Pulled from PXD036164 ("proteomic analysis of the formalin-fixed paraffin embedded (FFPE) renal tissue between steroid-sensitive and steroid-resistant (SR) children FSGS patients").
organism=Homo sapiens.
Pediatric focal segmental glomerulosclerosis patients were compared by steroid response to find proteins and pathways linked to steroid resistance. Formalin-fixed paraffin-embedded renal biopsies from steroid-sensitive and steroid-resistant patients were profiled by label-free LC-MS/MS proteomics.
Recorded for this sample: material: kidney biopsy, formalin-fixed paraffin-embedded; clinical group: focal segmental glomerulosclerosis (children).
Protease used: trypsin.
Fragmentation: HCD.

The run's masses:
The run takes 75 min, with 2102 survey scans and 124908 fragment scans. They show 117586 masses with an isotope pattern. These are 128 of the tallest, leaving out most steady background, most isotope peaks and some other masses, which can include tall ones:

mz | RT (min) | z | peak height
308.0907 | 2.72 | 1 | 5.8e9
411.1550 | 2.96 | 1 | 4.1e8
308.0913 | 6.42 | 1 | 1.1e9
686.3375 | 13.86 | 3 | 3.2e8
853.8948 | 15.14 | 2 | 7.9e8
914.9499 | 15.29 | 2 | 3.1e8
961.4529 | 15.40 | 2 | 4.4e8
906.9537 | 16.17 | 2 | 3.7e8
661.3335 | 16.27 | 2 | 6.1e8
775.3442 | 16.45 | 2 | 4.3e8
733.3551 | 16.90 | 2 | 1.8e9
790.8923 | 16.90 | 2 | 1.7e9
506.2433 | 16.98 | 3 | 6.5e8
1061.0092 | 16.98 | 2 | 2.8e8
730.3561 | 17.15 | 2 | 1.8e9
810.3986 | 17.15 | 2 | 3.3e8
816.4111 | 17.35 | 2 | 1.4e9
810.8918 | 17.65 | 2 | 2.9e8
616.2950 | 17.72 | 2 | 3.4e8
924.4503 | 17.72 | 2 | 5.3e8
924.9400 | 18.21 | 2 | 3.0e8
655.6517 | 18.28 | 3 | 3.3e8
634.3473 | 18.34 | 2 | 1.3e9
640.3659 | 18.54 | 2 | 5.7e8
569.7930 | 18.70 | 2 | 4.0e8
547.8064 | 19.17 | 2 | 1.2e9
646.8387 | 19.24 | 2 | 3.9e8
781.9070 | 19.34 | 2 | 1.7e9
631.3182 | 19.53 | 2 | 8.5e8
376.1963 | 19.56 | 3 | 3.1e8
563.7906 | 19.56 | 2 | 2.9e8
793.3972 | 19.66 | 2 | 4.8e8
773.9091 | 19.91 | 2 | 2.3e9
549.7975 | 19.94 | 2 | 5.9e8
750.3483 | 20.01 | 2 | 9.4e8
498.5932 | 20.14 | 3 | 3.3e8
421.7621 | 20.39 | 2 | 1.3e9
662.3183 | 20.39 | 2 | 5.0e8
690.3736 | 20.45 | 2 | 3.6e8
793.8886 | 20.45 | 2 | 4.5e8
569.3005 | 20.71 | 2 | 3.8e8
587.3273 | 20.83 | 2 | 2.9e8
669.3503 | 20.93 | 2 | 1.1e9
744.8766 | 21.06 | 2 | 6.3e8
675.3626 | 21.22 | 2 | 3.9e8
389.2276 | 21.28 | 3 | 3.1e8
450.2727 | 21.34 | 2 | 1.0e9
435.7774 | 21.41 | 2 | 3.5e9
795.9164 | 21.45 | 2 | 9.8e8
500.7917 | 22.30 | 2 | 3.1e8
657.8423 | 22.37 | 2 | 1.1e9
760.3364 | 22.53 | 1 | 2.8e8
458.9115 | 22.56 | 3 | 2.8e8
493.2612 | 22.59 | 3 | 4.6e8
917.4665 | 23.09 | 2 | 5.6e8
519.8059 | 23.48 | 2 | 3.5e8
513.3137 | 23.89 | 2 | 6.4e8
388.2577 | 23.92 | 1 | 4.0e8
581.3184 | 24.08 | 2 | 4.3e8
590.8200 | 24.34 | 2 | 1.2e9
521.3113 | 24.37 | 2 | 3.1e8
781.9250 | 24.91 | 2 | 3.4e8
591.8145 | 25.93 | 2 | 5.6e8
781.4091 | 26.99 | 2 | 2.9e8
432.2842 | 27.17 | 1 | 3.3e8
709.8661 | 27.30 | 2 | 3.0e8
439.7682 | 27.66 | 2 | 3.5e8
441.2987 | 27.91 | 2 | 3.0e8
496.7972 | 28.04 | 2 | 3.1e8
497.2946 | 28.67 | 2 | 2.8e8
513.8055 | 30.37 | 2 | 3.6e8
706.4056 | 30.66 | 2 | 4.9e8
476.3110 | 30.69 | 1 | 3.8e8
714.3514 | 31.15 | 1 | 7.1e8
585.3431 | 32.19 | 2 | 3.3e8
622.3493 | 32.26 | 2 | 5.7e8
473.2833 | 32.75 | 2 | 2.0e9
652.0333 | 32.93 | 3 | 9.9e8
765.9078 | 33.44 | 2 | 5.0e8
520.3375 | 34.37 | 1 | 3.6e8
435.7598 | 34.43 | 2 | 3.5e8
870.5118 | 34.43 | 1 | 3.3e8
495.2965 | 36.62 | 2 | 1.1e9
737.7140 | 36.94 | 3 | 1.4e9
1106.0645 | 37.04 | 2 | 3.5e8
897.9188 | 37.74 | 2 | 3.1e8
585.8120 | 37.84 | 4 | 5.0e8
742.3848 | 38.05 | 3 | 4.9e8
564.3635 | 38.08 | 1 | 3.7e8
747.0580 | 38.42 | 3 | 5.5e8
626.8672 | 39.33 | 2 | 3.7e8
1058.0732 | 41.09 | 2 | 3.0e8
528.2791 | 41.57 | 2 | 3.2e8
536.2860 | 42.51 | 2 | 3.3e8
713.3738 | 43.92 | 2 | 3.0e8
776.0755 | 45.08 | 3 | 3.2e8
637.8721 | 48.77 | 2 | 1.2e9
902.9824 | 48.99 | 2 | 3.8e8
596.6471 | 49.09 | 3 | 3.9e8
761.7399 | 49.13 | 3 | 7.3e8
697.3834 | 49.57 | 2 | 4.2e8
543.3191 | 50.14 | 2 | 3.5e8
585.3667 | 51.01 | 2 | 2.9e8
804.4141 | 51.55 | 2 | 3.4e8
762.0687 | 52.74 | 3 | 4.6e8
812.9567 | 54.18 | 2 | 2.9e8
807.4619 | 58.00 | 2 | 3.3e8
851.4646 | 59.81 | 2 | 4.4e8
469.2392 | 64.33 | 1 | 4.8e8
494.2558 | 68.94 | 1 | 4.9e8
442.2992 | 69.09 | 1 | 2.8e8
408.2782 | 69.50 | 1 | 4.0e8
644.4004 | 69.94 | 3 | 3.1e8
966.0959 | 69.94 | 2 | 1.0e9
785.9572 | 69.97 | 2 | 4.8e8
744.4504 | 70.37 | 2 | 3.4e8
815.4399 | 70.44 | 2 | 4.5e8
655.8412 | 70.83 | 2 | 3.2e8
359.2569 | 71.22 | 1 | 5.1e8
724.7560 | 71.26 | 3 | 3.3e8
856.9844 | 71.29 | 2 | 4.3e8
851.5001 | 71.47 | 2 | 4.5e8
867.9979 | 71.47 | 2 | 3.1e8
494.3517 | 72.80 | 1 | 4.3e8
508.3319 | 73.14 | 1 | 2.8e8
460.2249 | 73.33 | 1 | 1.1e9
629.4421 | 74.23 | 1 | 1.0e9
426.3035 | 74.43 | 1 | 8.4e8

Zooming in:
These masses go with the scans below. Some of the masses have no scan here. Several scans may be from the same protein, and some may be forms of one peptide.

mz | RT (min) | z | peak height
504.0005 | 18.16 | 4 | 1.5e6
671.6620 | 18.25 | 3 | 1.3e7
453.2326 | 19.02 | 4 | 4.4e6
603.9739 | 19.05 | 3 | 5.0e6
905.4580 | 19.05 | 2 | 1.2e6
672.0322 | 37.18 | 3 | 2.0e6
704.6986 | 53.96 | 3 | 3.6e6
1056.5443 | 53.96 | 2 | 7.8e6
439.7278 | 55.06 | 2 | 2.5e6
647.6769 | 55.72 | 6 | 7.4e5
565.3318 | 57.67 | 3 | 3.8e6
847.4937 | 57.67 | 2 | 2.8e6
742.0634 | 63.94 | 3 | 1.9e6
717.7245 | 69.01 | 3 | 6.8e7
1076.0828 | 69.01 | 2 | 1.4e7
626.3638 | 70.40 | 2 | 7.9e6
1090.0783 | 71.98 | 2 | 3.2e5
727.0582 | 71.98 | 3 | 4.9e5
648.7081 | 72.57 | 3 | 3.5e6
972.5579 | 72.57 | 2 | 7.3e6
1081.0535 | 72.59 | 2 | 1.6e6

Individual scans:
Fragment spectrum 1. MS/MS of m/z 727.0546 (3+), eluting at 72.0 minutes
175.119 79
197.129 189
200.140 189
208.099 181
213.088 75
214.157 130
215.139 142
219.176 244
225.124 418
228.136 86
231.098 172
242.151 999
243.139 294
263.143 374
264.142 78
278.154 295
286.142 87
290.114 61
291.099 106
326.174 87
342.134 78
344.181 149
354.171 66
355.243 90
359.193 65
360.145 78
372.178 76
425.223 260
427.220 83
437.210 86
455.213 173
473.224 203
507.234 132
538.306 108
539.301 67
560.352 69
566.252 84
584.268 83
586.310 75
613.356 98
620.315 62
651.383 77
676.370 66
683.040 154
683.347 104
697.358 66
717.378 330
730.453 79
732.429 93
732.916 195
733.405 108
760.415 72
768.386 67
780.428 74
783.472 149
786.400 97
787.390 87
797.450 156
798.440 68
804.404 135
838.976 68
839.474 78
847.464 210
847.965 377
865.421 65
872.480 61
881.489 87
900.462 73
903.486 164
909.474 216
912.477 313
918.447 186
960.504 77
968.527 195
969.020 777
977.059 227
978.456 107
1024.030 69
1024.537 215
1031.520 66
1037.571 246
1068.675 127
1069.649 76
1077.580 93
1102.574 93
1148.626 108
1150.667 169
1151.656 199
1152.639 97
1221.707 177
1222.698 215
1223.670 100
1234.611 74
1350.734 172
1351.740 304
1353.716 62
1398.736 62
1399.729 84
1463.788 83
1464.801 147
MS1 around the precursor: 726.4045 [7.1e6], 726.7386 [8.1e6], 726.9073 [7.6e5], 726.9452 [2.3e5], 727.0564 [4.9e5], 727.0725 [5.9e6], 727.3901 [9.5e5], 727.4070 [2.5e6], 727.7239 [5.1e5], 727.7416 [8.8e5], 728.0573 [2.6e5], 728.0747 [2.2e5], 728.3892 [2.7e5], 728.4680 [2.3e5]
Fragment ions: 175.12 (y1), 507.23 (y5), 620.32 (y6), 717.38 (y7), 359.19 (y7²⁺), 804.40 (y8), 918.45 (y9), 1031.52 (y10), 1102.57 (y11), 291.10 (b2), 865.42 (b7), 1077.58 (b9), 539.30 (b9²⁺), 1148.63 (b10), 780.43 (b14²⁺), 786.40 (y8-H2O), 787.39 (y8-NH3), 872.48 (y17-NH3²⁺), 960.50 (b8-H2O), 900.46 (b17-NH3²⁺)
Potential peptides:
  [Formyl]-DFQPVLHLVALNSPLSGGMR - long shot

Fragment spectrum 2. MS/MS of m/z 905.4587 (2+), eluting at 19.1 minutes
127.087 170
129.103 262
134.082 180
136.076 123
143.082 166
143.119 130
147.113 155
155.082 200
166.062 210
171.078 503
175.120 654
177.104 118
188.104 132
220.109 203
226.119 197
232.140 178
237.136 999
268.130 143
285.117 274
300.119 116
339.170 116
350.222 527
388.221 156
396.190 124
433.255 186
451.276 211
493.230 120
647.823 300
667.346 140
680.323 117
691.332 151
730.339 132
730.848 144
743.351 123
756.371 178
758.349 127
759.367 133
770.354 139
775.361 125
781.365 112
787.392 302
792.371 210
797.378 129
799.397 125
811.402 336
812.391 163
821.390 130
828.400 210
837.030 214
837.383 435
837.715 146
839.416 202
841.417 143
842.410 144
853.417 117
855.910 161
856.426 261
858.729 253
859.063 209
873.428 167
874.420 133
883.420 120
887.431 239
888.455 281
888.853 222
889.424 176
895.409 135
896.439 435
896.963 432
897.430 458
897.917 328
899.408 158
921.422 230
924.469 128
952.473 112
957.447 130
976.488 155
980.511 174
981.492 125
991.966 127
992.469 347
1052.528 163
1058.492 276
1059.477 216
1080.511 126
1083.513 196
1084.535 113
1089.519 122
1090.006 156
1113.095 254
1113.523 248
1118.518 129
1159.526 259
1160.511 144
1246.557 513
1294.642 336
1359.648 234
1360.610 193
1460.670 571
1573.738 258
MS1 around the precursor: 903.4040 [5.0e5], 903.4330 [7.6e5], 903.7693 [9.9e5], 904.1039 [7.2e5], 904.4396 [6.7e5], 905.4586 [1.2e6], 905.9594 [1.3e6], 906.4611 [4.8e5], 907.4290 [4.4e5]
Fragment ions: 175.12 (y1), 792.37 (y7), 921.42 (y8), 1159.53 (y10), 1246.56 (y11), 1359.65 (y12), 680.32 (y12²⁺), 730.85 (y13²⁺), 787.39 (y14²⁺), 237.14 (b2), 350.22 (b3), 433.26 (b4-H2O)
Potential peptides:
  VHITLSTHEC[Carbamidomethyl]AGLSER - near certain

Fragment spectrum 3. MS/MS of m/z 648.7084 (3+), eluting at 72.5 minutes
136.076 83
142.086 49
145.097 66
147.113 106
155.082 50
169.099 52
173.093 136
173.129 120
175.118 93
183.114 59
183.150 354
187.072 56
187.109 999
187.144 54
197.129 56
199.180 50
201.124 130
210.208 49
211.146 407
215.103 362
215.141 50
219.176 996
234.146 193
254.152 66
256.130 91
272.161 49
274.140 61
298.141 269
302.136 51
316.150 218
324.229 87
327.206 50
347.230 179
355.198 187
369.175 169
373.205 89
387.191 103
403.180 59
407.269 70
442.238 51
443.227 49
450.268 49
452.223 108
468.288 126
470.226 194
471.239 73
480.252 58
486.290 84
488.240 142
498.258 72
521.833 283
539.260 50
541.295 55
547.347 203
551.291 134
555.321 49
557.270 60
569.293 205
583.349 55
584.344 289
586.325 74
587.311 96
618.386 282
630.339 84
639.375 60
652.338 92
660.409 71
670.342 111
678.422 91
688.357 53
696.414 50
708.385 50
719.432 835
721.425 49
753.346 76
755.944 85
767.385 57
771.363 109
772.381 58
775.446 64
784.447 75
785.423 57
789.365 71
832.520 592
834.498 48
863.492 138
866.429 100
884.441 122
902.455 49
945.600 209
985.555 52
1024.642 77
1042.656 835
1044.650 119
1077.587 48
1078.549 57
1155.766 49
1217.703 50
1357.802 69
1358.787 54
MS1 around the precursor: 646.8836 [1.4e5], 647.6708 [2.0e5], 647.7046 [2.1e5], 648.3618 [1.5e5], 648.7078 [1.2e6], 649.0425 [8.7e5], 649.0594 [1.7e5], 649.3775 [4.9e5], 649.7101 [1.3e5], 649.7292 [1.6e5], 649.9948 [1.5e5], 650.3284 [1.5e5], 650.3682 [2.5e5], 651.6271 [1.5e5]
Fragment ions: 147.11 (y1), 234.15 (y2), 347.23 (y3), 547.35 (y5), 618.39 (y6), 719.43 (y7), 832.52 (y8), 945.60 (y9), 1042.66 (y10), 521.83 (y10²⁺), 1357.80 (y13), 215.10 (b2), 316.15 (b3), 387.19 (b4), 488.24 (b5), 587.31 (b6), 789.37 (b8), 902.46 (b9), 1024.64 (y10-H2O), 298.14 (b3-H2O), 369.18 (b4-H2O), 470.23 (b5-H2O), 569.29 (b6-H2O), 771.36 (b8-H2O), 884.44 (b9-H2O), 187.11 (a2), 145.10 (int. TA-CO), 155.08 (int. TA-H2O), 173.09 (int. TA), 173.13 (int. VT-CO), 183.11 (int. VT-H2O), 183.15 (int. LP-CO), 187.14 (int. IT-CO), 197.13 (int. IT-H2O), 201.12 (int. VT), 211.15 (int. LP), 215.14 (int. IT), 254.15 (int. VTA-H2O), 256.13 (int. TAT-H2O), 272.16 (int. VTA), 274.14 (int. TAT), 302.14 (int. VDS), 324.23 (int. LPL), 583.35 (int. PLITAS)
Potential peptides:
  DVTATVDSLPLITASILSK - near certain

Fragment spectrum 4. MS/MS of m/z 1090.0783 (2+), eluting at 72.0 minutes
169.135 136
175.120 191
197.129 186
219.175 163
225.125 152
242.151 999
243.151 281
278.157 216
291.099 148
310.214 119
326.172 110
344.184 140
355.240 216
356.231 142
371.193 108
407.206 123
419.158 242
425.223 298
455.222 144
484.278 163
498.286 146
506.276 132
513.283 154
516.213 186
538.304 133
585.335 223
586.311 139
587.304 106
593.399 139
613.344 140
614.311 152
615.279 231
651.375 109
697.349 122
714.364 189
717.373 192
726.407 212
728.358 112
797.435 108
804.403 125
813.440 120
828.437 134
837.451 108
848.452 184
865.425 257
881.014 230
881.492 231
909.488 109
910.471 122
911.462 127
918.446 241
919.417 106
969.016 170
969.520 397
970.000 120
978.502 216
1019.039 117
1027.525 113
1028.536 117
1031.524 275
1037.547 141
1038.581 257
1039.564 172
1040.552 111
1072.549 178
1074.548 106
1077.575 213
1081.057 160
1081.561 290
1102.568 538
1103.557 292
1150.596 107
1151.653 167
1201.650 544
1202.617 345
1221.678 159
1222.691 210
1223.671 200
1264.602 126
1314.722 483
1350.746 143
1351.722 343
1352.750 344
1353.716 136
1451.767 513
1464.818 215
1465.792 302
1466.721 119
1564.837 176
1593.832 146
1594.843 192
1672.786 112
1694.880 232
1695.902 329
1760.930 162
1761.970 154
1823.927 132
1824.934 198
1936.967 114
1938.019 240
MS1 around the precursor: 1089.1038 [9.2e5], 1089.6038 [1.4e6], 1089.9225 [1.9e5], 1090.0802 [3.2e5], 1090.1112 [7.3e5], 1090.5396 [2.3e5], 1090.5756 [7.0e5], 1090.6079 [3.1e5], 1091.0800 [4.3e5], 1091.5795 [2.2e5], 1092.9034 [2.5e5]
Fragment ions: 175.12 (y1), 717.37 (y7), 804.40 (y8), 918.45 (y9), 1031.52 (y10), 1102.57 (y11), 1201.65 (y12), 1314.72 (y13), 1451.77 (y14), 726.41 (y14²⁺), 1564.84 (y15), 291.10 (b2), 419.16 (b3), 516.21 (b4), 615.28 (b5), 728.36 (b6), 865.43 (b7), 978.50 (b8), 1077.58 (b9), 828.44 (b15-NH3²⁺), 1081.06 (parent-H2O²⁺), 1081.56 (parent-NH3²⁺), 310.21 (int. PVL)
Potential peptides:
  [Formyl]-DFQPVLHLVALNSPLSGGMR - likely

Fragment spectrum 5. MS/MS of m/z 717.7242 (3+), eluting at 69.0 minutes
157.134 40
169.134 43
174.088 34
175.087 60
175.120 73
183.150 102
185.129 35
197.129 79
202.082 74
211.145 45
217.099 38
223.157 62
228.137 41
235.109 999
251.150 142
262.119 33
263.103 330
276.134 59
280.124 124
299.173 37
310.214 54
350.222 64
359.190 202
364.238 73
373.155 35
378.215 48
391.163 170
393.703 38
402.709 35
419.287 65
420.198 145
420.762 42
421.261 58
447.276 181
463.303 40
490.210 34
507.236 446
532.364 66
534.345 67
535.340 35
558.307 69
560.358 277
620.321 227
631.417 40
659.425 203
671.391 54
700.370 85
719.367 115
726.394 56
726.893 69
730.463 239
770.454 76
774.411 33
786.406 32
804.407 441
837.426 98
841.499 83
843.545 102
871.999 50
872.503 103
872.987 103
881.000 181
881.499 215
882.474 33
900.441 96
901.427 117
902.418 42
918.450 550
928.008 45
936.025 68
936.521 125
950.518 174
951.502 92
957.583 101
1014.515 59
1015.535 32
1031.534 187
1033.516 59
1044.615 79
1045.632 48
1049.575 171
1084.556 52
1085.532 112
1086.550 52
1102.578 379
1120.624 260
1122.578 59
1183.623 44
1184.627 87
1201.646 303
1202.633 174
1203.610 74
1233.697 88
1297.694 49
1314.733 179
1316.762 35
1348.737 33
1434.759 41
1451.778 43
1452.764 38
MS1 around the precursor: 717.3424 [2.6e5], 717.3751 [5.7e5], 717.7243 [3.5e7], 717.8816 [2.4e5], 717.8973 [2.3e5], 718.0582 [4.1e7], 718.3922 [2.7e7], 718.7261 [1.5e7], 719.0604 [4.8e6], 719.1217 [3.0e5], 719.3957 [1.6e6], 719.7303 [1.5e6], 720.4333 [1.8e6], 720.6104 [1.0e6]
Fragment ions: 175.12 (y1), 420.20 (y4), 507.24 (y5), 620.32 (y6), 359.19 (y7²⁺), 804.41 (y8), 402.71 (y8²⁺), 918.45 (y9), 1031.53 (y10), 1102.58 (y11), 1201.65 (y12), 1314.73 (y13), 1451.78 (y14), 726.39 (y14²⁺), 881.00 (y17²⁺), 263.10 (b2), 391.16 (b3), 700.37 (b6), 837.43 (b7), 950.52 (b8), 1049.58 (b9), 1120.62 (b10), 1233.70 (b11), 1434.76 (b13), 490.21 (y5-NH3), 786.41 (y8-H2O), 393.70 (y8-H2O²⁺), 900.44 (y9-H2O), 901.43 (y9-NH3), 1014.52 (y10-NH3), 1084.56 (y11-H2O), 1085.53 (y11-NH3), 1183.62 (y12-H2O), 1184.63 (y12-NH3), 1297.69 (y13-NH3), 774.41 (y15-NH3²⁺), 872.00 (y17-H2O²⁺), 936.03 (y18-H2O²⁺), 936.52 (y18-NH3²⁺), 373.16 (b3-H2O), 235.11 (a2), 157.13 (int. AL-CO), 169.13 (int. PV-CO), 174.09 (int. NS-CO), 183.15 (int. PL-CO), 185.13 (int. AL), 197.13 (int. PV), 202.08 (int. NS), 211.15 (int. PL), 223.16 (int. LH-CO), 228.14 (int. LN), 251.15 (int. LH), 276.13 (int. FQ), 299.17 (int. ALN), 310.21 (int. PVL), 350.22 (int. VLH), 364.24 (int. LHL), 447.28 (int. PVLH), 463.30 (int. VLHL), 560.36 (int. PVLHL), 659.43 (int. PVLHLV), 726.89 (y14²⁺ isotope), 872.50 (y17-H2O²⁺ isotope), 881.50 (y17²⁺ isotope)
Potential peptides:
  DFQPVLHLVALNSPLSGGMR - near certain

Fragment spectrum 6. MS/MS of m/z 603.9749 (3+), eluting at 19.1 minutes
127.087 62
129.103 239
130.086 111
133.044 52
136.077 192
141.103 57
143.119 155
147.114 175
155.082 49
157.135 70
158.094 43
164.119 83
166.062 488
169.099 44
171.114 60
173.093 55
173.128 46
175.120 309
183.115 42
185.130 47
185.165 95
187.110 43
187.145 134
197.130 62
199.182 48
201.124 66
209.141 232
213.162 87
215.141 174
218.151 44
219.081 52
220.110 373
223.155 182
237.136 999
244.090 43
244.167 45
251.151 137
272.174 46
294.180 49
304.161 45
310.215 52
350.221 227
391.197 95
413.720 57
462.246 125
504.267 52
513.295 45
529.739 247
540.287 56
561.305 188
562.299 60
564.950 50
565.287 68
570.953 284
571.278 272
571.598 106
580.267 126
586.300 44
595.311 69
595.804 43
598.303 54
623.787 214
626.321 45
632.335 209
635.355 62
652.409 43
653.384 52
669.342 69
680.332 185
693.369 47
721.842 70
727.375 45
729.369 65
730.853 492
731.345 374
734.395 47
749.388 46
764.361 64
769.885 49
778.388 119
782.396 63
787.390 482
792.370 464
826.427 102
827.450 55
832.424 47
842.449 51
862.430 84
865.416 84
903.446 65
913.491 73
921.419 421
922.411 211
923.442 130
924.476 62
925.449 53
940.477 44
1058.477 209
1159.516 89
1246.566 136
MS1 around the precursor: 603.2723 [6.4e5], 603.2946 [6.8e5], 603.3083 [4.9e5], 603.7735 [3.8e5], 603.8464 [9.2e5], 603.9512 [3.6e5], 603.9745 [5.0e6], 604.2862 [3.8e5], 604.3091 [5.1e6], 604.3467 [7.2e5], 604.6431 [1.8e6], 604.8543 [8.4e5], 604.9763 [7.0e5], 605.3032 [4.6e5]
Same neutral mass as scan 2, in a different charge state and at about the same time. Recurring here: scan 2's y1, y7, y8, y10, y11, y12²⁺, y13²⁺ and y14²⁺.
Fragment ions: 175.12 (y1), 304.16 (y2), 391.20 (y3), 561.31 (y5), 632.34 (y6), 792.37 (y7), 921.42 (y8), 1058.48 (y9), 529.74 (y9²⁺), 1159.52 (y10), 580.27 (y10²⁺), 1246.57 (y11), 623.79 (y11²⁺), 680.33 (y12²⁺), 730.85 (y13²⁺), 787.39 (y14²⁺), 570.95 (y15³⁺), 237.14 (b2), 350.22 (b3), 158.09 (y1-NH3), 721.84 (y13-H2O²⁺), 778.39 (y14-H2O²⁺), 209.14 (a2), 598.30 (parent-NH3³⁺), 143.12 (int. GL-CO), 171.11 (int. GL), 173.13 (int. LS-CO), 183.12 (int. LS-H2O), 187.15 (int. IT-CO), 197.13 (int. IT-H2O), 201.12 (int. LS), 215.14 (int. IT), 223.16 (int. HI-CO), 251.15 (int. HI), 133.04 (imm(C(cam)))
Potential peptides:
  VHITLSTHEC[Carbamidomethyl]AGLSER - near certain

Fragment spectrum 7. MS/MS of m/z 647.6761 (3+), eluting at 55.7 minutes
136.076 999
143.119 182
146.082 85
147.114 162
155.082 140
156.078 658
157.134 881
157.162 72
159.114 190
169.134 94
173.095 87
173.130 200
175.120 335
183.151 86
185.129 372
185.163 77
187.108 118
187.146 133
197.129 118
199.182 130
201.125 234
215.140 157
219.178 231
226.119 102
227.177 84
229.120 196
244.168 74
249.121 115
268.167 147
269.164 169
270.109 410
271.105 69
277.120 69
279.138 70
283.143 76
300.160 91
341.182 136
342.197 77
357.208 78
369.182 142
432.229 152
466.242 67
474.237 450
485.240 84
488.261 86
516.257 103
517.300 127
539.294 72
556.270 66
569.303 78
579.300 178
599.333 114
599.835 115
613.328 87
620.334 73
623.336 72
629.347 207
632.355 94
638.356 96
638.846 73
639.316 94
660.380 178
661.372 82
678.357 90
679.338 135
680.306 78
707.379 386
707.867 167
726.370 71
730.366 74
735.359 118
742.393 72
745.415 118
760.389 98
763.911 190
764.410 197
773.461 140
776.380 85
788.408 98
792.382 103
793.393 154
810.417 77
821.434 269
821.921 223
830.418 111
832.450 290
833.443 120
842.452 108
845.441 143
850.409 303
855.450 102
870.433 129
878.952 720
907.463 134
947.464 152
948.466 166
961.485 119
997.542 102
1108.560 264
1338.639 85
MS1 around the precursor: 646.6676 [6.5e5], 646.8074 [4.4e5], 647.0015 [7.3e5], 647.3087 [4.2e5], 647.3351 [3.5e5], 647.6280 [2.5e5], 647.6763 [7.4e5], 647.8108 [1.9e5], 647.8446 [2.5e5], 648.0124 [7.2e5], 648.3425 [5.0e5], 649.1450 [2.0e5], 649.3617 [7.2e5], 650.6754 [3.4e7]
Fragment ions: 175.12 (y1), 855.45 (y6), 997.54 (y7), 599.33 (y9²⁺), 707.38 (y11²⁺), 763.91 (y12²⁺), 821.43 (y13²⁺), 878.95 (y14²⁺), 185.13 (b2), 300.16 (b3), 870.43 (y14-NH3²⁺), 793.39 (b14-H2O²⁺), 157.13 (a2), 136.08 (imm(Y)), 599.84 (y9²⁺ isotope), 764.41 (y12²⁺ isotope)
Potential peptides:
  ALDDISESIK[Methyl]ELQFYR - very likely

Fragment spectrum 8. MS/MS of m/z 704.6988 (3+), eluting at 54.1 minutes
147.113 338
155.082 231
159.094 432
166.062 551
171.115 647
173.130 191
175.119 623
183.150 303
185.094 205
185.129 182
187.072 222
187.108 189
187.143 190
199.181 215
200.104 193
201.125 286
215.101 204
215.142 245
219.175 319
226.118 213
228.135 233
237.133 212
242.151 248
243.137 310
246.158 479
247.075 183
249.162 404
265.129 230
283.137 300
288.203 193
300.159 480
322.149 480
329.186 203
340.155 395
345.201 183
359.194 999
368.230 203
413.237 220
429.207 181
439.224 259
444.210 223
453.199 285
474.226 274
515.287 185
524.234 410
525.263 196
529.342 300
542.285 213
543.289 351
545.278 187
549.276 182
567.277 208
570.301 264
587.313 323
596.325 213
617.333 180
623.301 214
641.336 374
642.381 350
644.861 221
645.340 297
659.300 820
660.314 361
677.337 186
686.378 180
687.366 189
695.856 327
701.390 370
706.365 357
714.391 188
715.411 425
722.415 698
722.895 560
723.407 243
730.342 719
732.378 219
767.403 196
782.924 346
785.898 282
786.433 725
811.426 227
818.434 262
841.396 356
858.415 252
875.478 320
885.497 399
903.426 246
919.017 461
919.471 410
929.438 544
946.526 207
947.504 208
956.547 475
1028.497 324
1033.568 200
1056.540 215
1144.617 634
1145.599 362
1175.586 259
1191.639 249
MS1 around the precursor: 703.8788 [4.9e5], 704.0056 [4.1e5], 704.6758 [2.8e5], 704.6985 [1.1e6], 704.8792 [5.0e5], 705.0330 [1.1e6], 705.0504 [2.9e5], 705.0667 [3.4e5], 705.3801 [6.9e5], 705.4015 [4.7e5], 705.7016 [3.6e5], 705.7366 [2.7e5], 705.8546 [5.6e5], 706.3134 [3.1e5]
Fragment ions: 147.11 (y1), 359.19 (y3), 474.23 (y4), 659.30 (y7), 730.34 (y8), 858.42 (y9), 929.44 (y10), 1028.50 (y11), 1175.59 (y12), 785.90 (y17²⁺), 171.12 (b2), 300.16 (b3), 413.24 (b4), 542.29 (b5), 767.40 (b8), 919.47 (b10-H2O), 1056.54 (parent²⁺), 226.12 (int. PGA), 242.15 (int. AGL)
Potential peptides:
  GLELEPGAGLFVAQAGGADPDK - near certain

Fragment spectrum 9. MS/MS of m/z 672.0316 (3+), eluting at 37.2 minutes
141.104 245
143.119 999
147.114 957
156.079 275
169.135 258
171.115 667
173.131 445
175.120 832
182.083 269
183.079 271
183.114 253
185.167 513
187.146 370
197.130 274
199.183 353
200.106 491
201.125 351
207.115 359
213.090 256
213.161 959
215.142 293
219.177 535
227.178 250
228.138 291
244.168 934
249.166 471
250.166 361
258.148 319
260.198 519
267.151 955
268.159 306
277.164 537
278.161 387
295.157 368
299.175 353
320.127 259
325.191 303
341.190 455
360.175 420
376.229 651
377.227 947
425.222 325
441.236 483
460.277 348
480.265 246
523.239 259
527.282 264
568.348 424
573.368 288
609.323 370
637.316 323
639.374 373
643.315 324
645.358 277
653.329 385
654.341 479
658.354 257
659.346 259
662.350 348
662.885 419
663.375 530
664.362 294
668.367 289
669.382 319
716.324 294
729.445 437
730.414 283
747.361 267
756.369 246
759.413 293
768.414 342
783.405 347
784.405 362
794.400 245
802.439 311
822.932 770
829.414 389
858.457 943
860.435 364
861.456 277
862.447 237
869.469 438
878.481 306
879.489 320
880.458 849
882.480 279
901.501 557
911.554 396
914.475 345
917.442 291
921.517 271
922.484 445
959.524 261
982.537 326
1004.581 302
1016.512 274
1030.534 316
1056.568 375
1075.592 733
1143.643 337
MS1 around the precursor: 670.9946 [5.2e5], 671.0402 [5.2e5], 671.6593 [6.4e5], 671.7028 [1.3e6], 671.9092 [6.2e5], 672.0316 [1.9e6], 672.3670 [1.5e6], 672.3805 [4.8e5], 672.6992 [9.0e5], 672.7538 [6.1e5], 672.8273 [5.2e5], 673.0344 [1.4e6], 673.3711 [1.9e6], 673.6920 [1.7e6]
Fragment ions: 147.11 (y1), 260.20 (y2), 460.28 (y4), 573.37 (y5), 729.45 (y7), 1004.58 (y9), 822.93 (y16²⁺), 858.46 (y17²⁺), 922.48 (y18²⁺), 171.12 (b2), 299.18 (b3), 643.32 (b13²⁺), 664.36 (y12-NH3²⁺), 143.12 (a2)
Potential peptides:
  VAQAGGADPDKFQGVIAELK - very likely

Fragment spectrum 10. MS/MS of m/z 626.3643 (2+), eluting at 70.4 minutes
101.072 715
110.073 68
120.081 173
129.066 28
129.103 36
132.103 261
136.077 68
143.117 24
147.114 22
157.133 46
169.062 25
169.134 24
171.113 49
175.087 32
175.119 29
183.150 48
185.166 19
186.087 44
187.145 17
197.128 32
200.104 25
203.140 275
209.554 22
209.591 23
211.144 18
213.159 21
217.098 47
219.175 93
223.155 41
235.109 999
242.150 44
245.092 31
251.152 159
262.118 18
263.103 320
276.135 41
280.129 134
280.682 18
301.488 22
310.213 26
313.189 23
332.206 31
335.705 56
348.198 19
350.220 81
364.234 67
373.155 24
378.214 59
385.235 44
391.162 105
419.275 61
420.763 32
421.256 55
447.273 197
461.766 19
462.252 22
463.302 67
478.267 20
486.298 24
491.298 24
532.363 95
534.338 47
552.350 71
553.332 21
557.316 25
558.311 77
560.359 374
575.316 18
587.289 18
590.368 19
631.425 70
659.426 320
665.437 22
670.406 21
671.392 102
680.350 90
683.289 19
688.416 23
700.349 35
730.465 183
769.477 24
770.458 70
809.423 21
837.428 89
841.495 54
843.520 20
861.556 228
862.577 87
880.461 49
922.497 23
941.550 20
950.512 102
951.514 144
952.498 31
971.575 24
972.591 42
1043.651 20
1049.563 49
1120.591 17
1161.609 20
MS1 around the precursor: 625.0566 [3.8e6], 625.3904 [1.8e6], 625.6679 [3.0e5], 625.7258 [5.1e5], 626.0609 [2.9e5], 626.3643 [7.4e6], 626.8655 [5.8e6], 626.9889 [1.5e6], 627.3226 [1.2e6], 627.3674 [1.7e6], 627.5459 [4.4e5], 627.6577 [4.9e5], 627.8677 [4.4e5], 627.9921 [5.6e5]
Against scan 5, the neutral mass is about 899.44 Da lighter. The peaks in common include scan 5's b2, b3, b7 and b8. Shifted by that mass: that scan's y10 to 132.10 (y1 here), y11 to 203.14 (y2 here), y14 to 552.35 (y5 here).
Fragment ions: 132.10 (y1), 203.14 (y2), 552.35 (y5), 665.44 (y6), 861.56 (y8), 263.10 (b2), 391.16 (b3), 587.29 (b5), 837.43 (b7), 950.51 (b8), 972.59 (y9-NH3), 245.09 (b2-H2O), 373.16 (b3-H2O), 235.11 (a2), 310.21 (int. PVL), 350.22 (int. VLH), 364.23 (int. LHL), 421.26 (int. HLVA), 447.27 (int. PVLH), 463.30 (int. VLHL), 560.36 (int. PVLHL), 659.43 (int. PVLHLV), 101.07 (imm(Q)), 110.07 (imm(H)), 120.08 (imm(F))
Potential peptides:
  DFQPVLHLVAL - near certain

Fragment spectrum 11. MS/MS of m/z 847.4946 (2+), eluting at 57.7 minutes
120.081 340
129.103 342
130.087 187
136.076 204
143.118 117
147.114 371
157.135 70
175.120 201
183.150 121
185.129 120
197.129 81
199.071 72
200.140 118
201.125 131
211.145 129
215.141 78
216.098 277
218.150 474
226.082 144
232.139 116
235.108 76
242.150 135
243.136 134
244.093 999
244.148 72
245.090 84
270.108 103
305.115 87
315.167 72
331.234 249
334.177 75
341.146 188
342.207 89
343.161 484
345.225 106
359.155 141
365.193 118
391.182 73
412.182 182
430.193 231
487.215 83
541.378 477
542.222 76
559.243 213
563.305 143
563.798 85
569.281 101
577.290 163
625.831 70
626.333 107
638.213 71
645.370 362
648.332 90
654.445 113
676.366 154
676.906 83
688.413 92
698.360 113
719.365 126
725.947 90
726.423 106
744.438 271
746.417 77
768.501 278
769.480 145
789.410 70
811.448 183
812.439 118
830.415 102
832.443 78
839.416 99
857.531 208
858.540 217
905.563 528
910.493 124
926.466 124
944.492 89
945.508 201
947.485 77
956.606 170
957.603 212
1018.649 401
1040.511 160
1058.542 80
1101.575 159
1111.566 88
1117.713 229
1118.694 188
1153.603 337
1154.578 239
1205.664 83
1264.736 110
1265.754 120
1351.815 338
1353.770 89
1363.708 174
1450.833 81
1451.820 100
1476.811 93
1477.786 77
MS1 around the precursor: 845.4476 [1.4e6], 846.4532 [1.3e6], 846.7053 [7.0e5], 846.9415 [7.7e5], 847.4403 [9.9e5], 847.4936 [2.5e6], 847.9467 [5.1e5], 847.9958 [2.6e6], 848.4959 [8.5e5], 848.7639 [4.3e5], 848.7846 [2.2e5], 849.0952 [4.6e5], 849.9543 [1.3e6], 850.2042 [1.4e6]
Fragment ions: 147.11 (y1), 218.15 (y2), 331.23 (y3), 541.38 (y5), 654.45 (y6), 768.50 (y7), 905.56 (y8), 1018.65 (y9), 1117.71 (y10), 1351.82 (y12), 725.95 (y13²⁺), 244.09 (b2), 343.16 (b3), 430.19 (b4), 789.41 (b7), 926.47 (b8), 1040.51 (b9), 1153.60 (b10), 625.83 (b11²⁺), 1476.81 (b13), 129.10 (y1-H2O), 130.09 (y1-NH3), 200.14 (y2-H2O), 201.13 (y2-NH3), 226.08 (b2-H2O), 412.18 (b4-H2O), 559.24 (b5-H2O), 216.10 (a2), 315.17 (a3), 157.14 (int. IA-CO), 183.15 (int. LP-CO), 185.13 (int. IA), 211.15 (int. LP), 235.11 (int. SF), 334.18 (int. VSF), 365.19 (int. IHN), 120.08 (imm(F)), 626.33 (b11²⁺ isotope)
Potential peptides:
  NEVSFVIHNLPIIAK - near certain

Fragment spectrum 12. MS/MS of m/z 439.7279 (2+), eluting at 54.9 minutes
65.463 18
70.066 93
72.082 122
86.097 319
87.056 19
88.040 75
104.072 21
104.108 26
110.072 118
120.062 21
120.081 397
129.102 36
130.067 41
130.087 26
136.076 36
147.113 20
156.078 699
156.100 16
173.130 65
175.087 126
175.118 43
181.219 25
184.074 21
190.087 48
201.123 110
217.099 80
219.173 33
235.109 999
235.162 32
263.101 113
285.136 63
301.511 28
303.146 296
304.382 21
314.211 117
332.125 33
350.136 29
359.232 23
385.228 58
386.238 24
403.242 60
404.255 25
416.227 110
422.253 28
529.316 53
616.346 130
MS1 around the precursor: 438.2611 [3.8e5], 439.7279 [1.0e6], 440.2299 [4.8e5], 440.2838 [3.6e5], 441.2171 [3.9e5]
Fragment ions: 156.08 (y1), 303.15 (y2), 416.23 (y3), 529.32 (y4), 616.35 (y5), 263.10 (b2), 350.14 (b3), 285.14 (y2-H2O), 332.13 (b3-H2O), 88.04 (a1), 235.11 (a2), 173.13 (int. SL-CO), 201.12 (int. SL), 314.21 (int. SLL), 86.10 (imm(L/I)), 110.07 (imm(H)), 120.08 (imm(F))
Potential peptides:
  DFSLLFH - very likely

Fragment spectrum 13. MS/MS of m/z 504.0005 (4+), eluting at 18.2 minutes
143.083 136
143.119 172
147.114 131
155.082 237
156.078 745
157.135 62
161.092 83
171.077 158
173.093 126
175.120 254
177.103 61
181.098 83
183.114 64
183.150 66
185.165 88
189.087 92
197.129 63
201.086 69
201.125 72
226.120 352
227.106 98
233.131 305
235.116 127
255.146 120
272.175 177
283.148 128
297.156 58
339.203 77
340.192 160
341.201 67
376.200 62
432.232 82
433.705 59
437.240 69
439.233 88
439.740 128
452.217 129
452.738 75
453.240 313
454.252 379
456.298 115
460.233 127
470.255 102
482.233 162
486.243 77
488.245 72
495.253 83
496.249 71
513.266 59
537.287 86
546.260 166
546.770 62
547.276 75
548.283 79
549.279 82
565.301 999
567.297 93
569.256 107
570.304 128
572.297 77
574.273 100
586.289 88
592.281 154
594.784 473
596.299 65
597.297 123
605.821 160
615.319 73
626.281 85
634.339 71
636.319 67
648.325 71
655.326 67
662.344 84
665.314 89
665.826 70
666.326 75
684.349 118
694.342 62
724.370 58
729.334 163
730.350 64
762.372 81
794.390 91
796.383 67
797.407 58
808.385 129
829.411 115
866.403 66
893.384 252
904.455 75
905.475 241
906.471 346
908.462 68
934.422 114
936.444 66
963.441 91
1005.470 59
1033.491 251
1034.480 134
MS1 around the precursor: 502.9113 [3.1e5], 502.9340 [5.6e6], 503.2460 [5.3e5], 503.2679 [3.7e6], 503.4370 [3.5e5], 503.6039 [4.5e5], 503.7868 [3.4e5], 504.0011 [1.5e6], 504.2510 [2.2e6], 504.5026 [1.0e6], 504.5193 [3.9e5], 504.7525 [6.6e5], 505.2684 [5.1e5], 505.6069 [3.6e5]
Fragment ions: 156.08 (y1), 255.15 (y2), 592.28 (y5), 729.33 (y6), 866.40 (y7), 433.71 (y7²⁺), 963.44 (y8), 482.23 (y8²⁺), 1034.48 (y9), 546.26 (y10²⁺), 594.78 (y11²⁺), 340.19 (b3), 437.24 (b4), 565.30 (b5), 662.34 (b6), 574.27 (y5-H2O), 548.28 (b5-NH3), 808.39 (b7-NH3), 904.46 (b8-H2O), 1033.49 (b10-NH3), 183.15 (a2), 226.12 (int. PGA), 452.22 (int. PEPQ), 460.23 (int. PGAPH), 597.30 (int. PGAPHH)
Potential peptides:
  LPEPQPYPGAPHHSSYVH - near certain

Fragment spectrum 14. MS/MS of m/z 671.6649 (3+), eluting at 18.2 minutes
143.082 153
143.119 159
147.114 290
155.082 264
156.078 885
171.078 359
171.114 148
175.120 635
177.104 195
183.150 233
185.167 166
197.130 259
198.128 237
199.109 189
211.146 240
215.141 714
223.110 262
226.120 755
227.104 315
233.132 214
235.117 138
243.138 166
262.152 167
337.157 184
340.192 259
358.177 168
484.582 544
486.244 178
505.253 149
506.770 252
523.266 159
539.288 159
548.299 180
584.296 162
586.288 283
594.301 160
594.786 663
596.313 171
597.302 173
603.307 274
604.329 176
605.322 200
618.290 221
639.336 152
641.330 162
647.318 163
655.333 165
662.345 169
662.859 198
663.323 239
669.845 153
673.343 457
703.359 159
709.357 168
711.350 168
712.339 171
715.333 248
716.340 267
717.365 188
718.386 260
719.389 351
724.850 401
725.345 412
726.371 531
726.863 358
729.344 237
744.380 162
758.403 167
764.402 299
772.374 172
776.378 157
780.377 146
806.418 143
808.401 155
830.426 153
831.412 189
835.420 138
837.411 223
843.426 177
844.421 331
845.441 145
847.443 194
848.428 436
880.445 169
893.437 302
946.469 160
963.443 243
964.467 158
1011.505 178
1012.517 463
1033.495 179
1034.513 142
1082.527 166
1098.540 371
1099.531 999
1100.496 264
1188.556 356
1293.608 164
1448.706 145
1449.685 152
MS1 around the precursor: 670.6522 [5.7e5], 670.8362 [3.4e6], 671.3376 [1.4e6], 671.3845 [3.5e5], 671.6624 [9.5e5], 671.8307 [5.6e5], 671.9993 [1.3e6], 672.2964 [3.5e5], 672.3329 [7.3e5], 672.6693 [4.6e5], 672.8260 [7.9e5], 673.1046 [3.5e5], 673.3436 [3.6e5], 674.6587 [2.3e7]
The same neutral mass as scan 13, at another charge and at about the same time. Recurring here: that scan's b3, b6, y1, y6, y8 and y11²⁺.
Fragment ions: 156.08 (y1), 505.25 (y4), 729.34 (y6), 963.44 (y8), 1188.56 (y11), 594.79 (y11²⁺), 1448.71 (y13), 724.85 (y13²⁺), 837.41 (y15²⁺), 211.15 (b2), 340.19 (b3), 662.35 (b6), 711.35 (b13²⁺), 808.40 (b7-NH3), 1033.50 (b10-NH3), 183.15 (a2)
Potential peptides:
  LPEPQPYPGAPHHSSYVH - near certain

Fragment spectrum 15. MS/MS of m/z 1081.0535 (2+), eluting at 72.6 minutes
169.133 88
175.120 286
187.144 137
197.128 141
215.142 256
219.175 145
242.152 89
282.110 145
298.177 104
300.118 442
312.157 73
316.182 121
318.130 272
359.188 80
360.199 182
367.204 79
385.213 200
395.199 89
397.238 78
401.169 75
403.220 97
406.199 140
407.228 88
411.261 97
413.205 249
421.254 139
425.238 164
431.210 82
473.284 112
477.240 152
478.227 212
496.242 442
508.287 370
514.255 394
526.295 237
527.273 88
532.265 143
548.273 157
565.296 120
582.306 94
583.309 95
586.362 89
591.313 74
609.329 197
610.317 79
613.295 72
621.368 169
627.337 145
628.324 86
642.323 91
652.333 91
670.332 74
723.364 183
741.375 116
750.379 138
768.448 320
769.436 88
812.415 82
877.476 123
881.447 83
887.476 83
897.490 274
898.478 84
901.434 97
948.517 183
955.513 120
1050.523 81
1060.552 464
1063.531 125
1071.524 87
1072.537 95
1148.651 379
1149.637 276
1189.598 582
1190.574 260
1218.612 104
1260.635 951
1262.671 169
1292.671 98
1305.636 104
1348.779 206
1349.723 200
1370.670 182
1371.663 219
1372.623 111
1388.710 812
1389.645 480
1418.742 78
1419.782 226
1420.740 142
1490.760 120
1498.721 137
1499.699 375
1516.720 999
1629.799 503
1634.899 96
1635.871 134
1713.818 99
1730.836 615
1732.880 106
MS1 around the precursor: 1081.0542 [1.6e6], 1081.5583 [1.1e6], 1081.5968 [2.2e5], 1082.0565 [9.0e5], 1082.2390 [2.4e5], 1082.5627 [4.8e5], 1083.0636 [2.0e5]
Fragment ions: 175.12 (y1), 421.25 (y3), 508.29 (y4), 621.37 (y5), 768.45 (y6), 897.49 (y7), 1060.55 (y8), 1189.60 (y9), 1260.64 (y10), 1388.71 (y11), 1516.72 (y12), 1629.80 (y13), 318.13 (b3), 431.21 (b4), 532.27 (b5), 1370.67 (y11-H2O), 1371.66 (y11-NH3), 1498.72 (y12-H2O), 1499.70 (y12-NH3), 750.38 (y12-NH3²⁺), 1713.82 (y14-NH3), 300.12 (b3-H2O), 413.21 (b4-H2O), 514.26 (b5-H2O), 627.34 (b6-H2O), 403.22 (a4), 1072.54 (parent-NH3²⁺), 187.14 (int. TI-CO), 197.13 (int. TI-H2O), 215.14 (int. TI), 242.15 (int. LQ), 477.24 (int. EFLS)
Potential peptides:
  ESTITLQQAEYEFLSFVR - near certain

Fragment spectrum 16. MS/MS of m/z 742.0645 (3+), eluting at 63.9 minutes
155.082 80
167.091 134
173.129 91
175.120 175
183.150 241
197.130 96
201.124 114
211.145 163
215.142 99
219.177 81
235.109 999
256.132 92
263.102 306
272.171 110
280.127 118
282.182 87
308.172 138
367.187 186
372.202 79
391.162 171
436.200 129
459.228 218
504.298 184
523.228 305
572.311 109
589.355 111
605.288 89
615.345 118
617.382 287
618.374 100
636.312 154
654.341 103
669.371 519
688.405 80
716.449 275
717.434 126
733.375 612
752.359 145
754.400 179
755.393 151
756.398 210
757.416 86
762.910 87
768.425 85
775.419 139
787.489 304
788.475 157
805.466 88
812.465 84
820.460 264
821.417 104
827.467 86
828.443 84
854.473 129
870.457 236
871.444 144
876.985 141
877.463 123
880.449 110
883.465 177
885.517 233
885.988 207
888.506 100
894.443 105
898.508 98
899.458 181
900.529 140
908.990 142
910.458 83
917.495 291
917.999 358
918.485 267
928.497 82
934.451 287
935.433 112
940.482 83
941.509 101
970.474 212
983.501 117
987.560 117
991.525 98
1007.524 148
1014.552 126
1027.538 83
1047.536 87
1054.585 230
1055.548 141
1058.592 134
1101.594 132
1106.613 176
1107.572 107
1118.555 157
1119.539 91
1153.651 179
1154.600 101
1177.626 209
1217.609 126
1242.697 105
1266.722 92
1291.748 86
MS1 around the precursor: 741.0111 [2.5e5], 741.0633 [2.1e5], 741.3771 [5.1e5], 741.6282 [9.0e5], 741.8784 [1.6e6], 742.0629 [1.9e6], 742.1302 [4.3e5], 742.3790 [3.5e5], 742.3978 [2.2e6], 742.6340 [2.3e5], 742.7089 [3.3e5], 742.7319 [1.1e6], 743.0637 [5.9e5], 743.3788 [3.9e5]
Against scan 5, this peptide measures about 73.02 Da heavier. Recurring here: that scan's b2, b3 and y1. Shifted by that mass, divided by the ion's charge: that scan's y14²⁺ to 762.91, y17²⁺ to 917.50.
Fragment ions: 175.12 (y1), 436.20 (y4), 523.23 (y5), 636.31 (y6), 733.38 (y7), 367.19 (y7²⁺), 934.45 (y9), 1047.54 (y10), 1118.56 (y11), 1217.61 (y12), 762.91 (y14²⁺), 917.50 (y17²⁺), 263.10 (b2), 391.16 (b3), 894.44 (b7), 1007.52 (b8), 1106.61 (b9), 1177.63 (b10), 459.23 (y5-CH4SO), 572.31 (y6-CH4SO), 669.37 (y7-CH4SO), 756.40 (y8-CH4SO), 1266.72 (y13-CH4SO), 754.40 (y14-NH3²⁺), 908.99 (y17-NH3²⁺), 885.99 (b16-H2O²⁺), 235.11 (a2), 716.45 (int. PVLH[Carbamidomethyl]LV), 918.00 (y17²⁺ isotope)
Potential peptides:
  DFQPVLH[Carbamidomethyl]LVALNSPLSGGM[Oxidation]R - very likely

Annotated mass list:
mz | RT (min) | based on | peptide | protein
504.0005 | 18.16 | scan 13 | LPEPQPYPGAPHHSSYVH | COL18A1
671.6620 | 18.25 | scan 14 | LPEPQPYPGAPHHSSYVH | COL18A1
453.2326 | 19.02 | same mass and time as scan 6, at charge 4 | VHITLSTHEC[Carbamidomethyl]AGLSER | PCBD1
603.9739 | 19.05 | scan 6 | VHITLSTHEC[Carbamidomethyl]AGLSER | PCBD1
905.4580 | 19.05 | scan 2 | VHITLSTHEC[Carbamidomethyl]AGLSER | PCBD1
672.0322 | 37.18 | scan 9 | VAQAGGADPDKFQGVIAELK | COL18A1
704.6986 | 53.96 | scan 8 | GLELEPGAGLFVAQAGGADPDK | COL18A1
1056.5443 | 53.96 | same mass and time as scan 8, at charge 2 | GLELEPGAGLFVAQAGGADPDK | COL18A1
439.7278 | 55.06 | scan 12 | DFSLLFH | COL18A1
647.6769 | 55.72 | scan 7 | ALDDISESIK[Methyl]ELQFYR | REXO2
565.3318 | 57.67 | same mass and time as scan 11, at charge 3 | NEVSFVIHNLPIIAK | SEPHS2
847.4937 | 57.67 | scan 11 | NEVSFVIHNLPIIAK | SEPHS2
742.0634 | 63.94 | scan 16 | DFQPVLH[Carbamidomethyl]LVALNSPLSGGM[Oxidation]R | COL18A1
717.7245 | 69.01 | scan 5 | DFQPVLHLVALNSPLSGGMR | COL18A1
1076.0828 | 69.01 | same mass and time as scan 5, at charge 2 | DFQPVLHLVALNSPLSGGMR | COL18A1
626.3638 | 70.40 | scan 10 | DFQPVLHLVAL | COL18A1
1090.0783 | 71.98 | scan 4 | [Formyl]-DFQPVLHLVALNSPLSGGMR (uncertain) | COL18A1, if the peptide is right
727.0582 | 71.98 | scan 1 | [Formyl]-DFQPVLHLVALNSPLSGGMR (only a guess) | COL18A1, if the peptide is right
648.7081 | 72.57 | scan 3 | DVTATVDSLPLITASILSK | TYMP
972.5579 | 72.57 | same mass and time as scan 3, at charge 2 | DVTATVDSLPLITASILSK | TYMP
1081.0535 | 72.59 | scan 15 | ESTITLQQAEYEFLSFVR | REXO2

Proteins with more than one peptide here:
- Scans 5, 8, 9, 10, 12, 13, 14 and 16: 6 peptides of Collagen alpha-1(XVIII) chain (COL18A1, P39060). These scans cover residues 506-512, 609-639, 1543-1560 and 1576-1595 of its 1754 residues. Scans 1 and 4 may belong here too.
- Scans 7 and 15: 2 peptides of Oligoribonuclease, mitochondrial (REXO2, Q9Y3B8). These scans cover residues 112-129 and 196-211 of its 237 residues.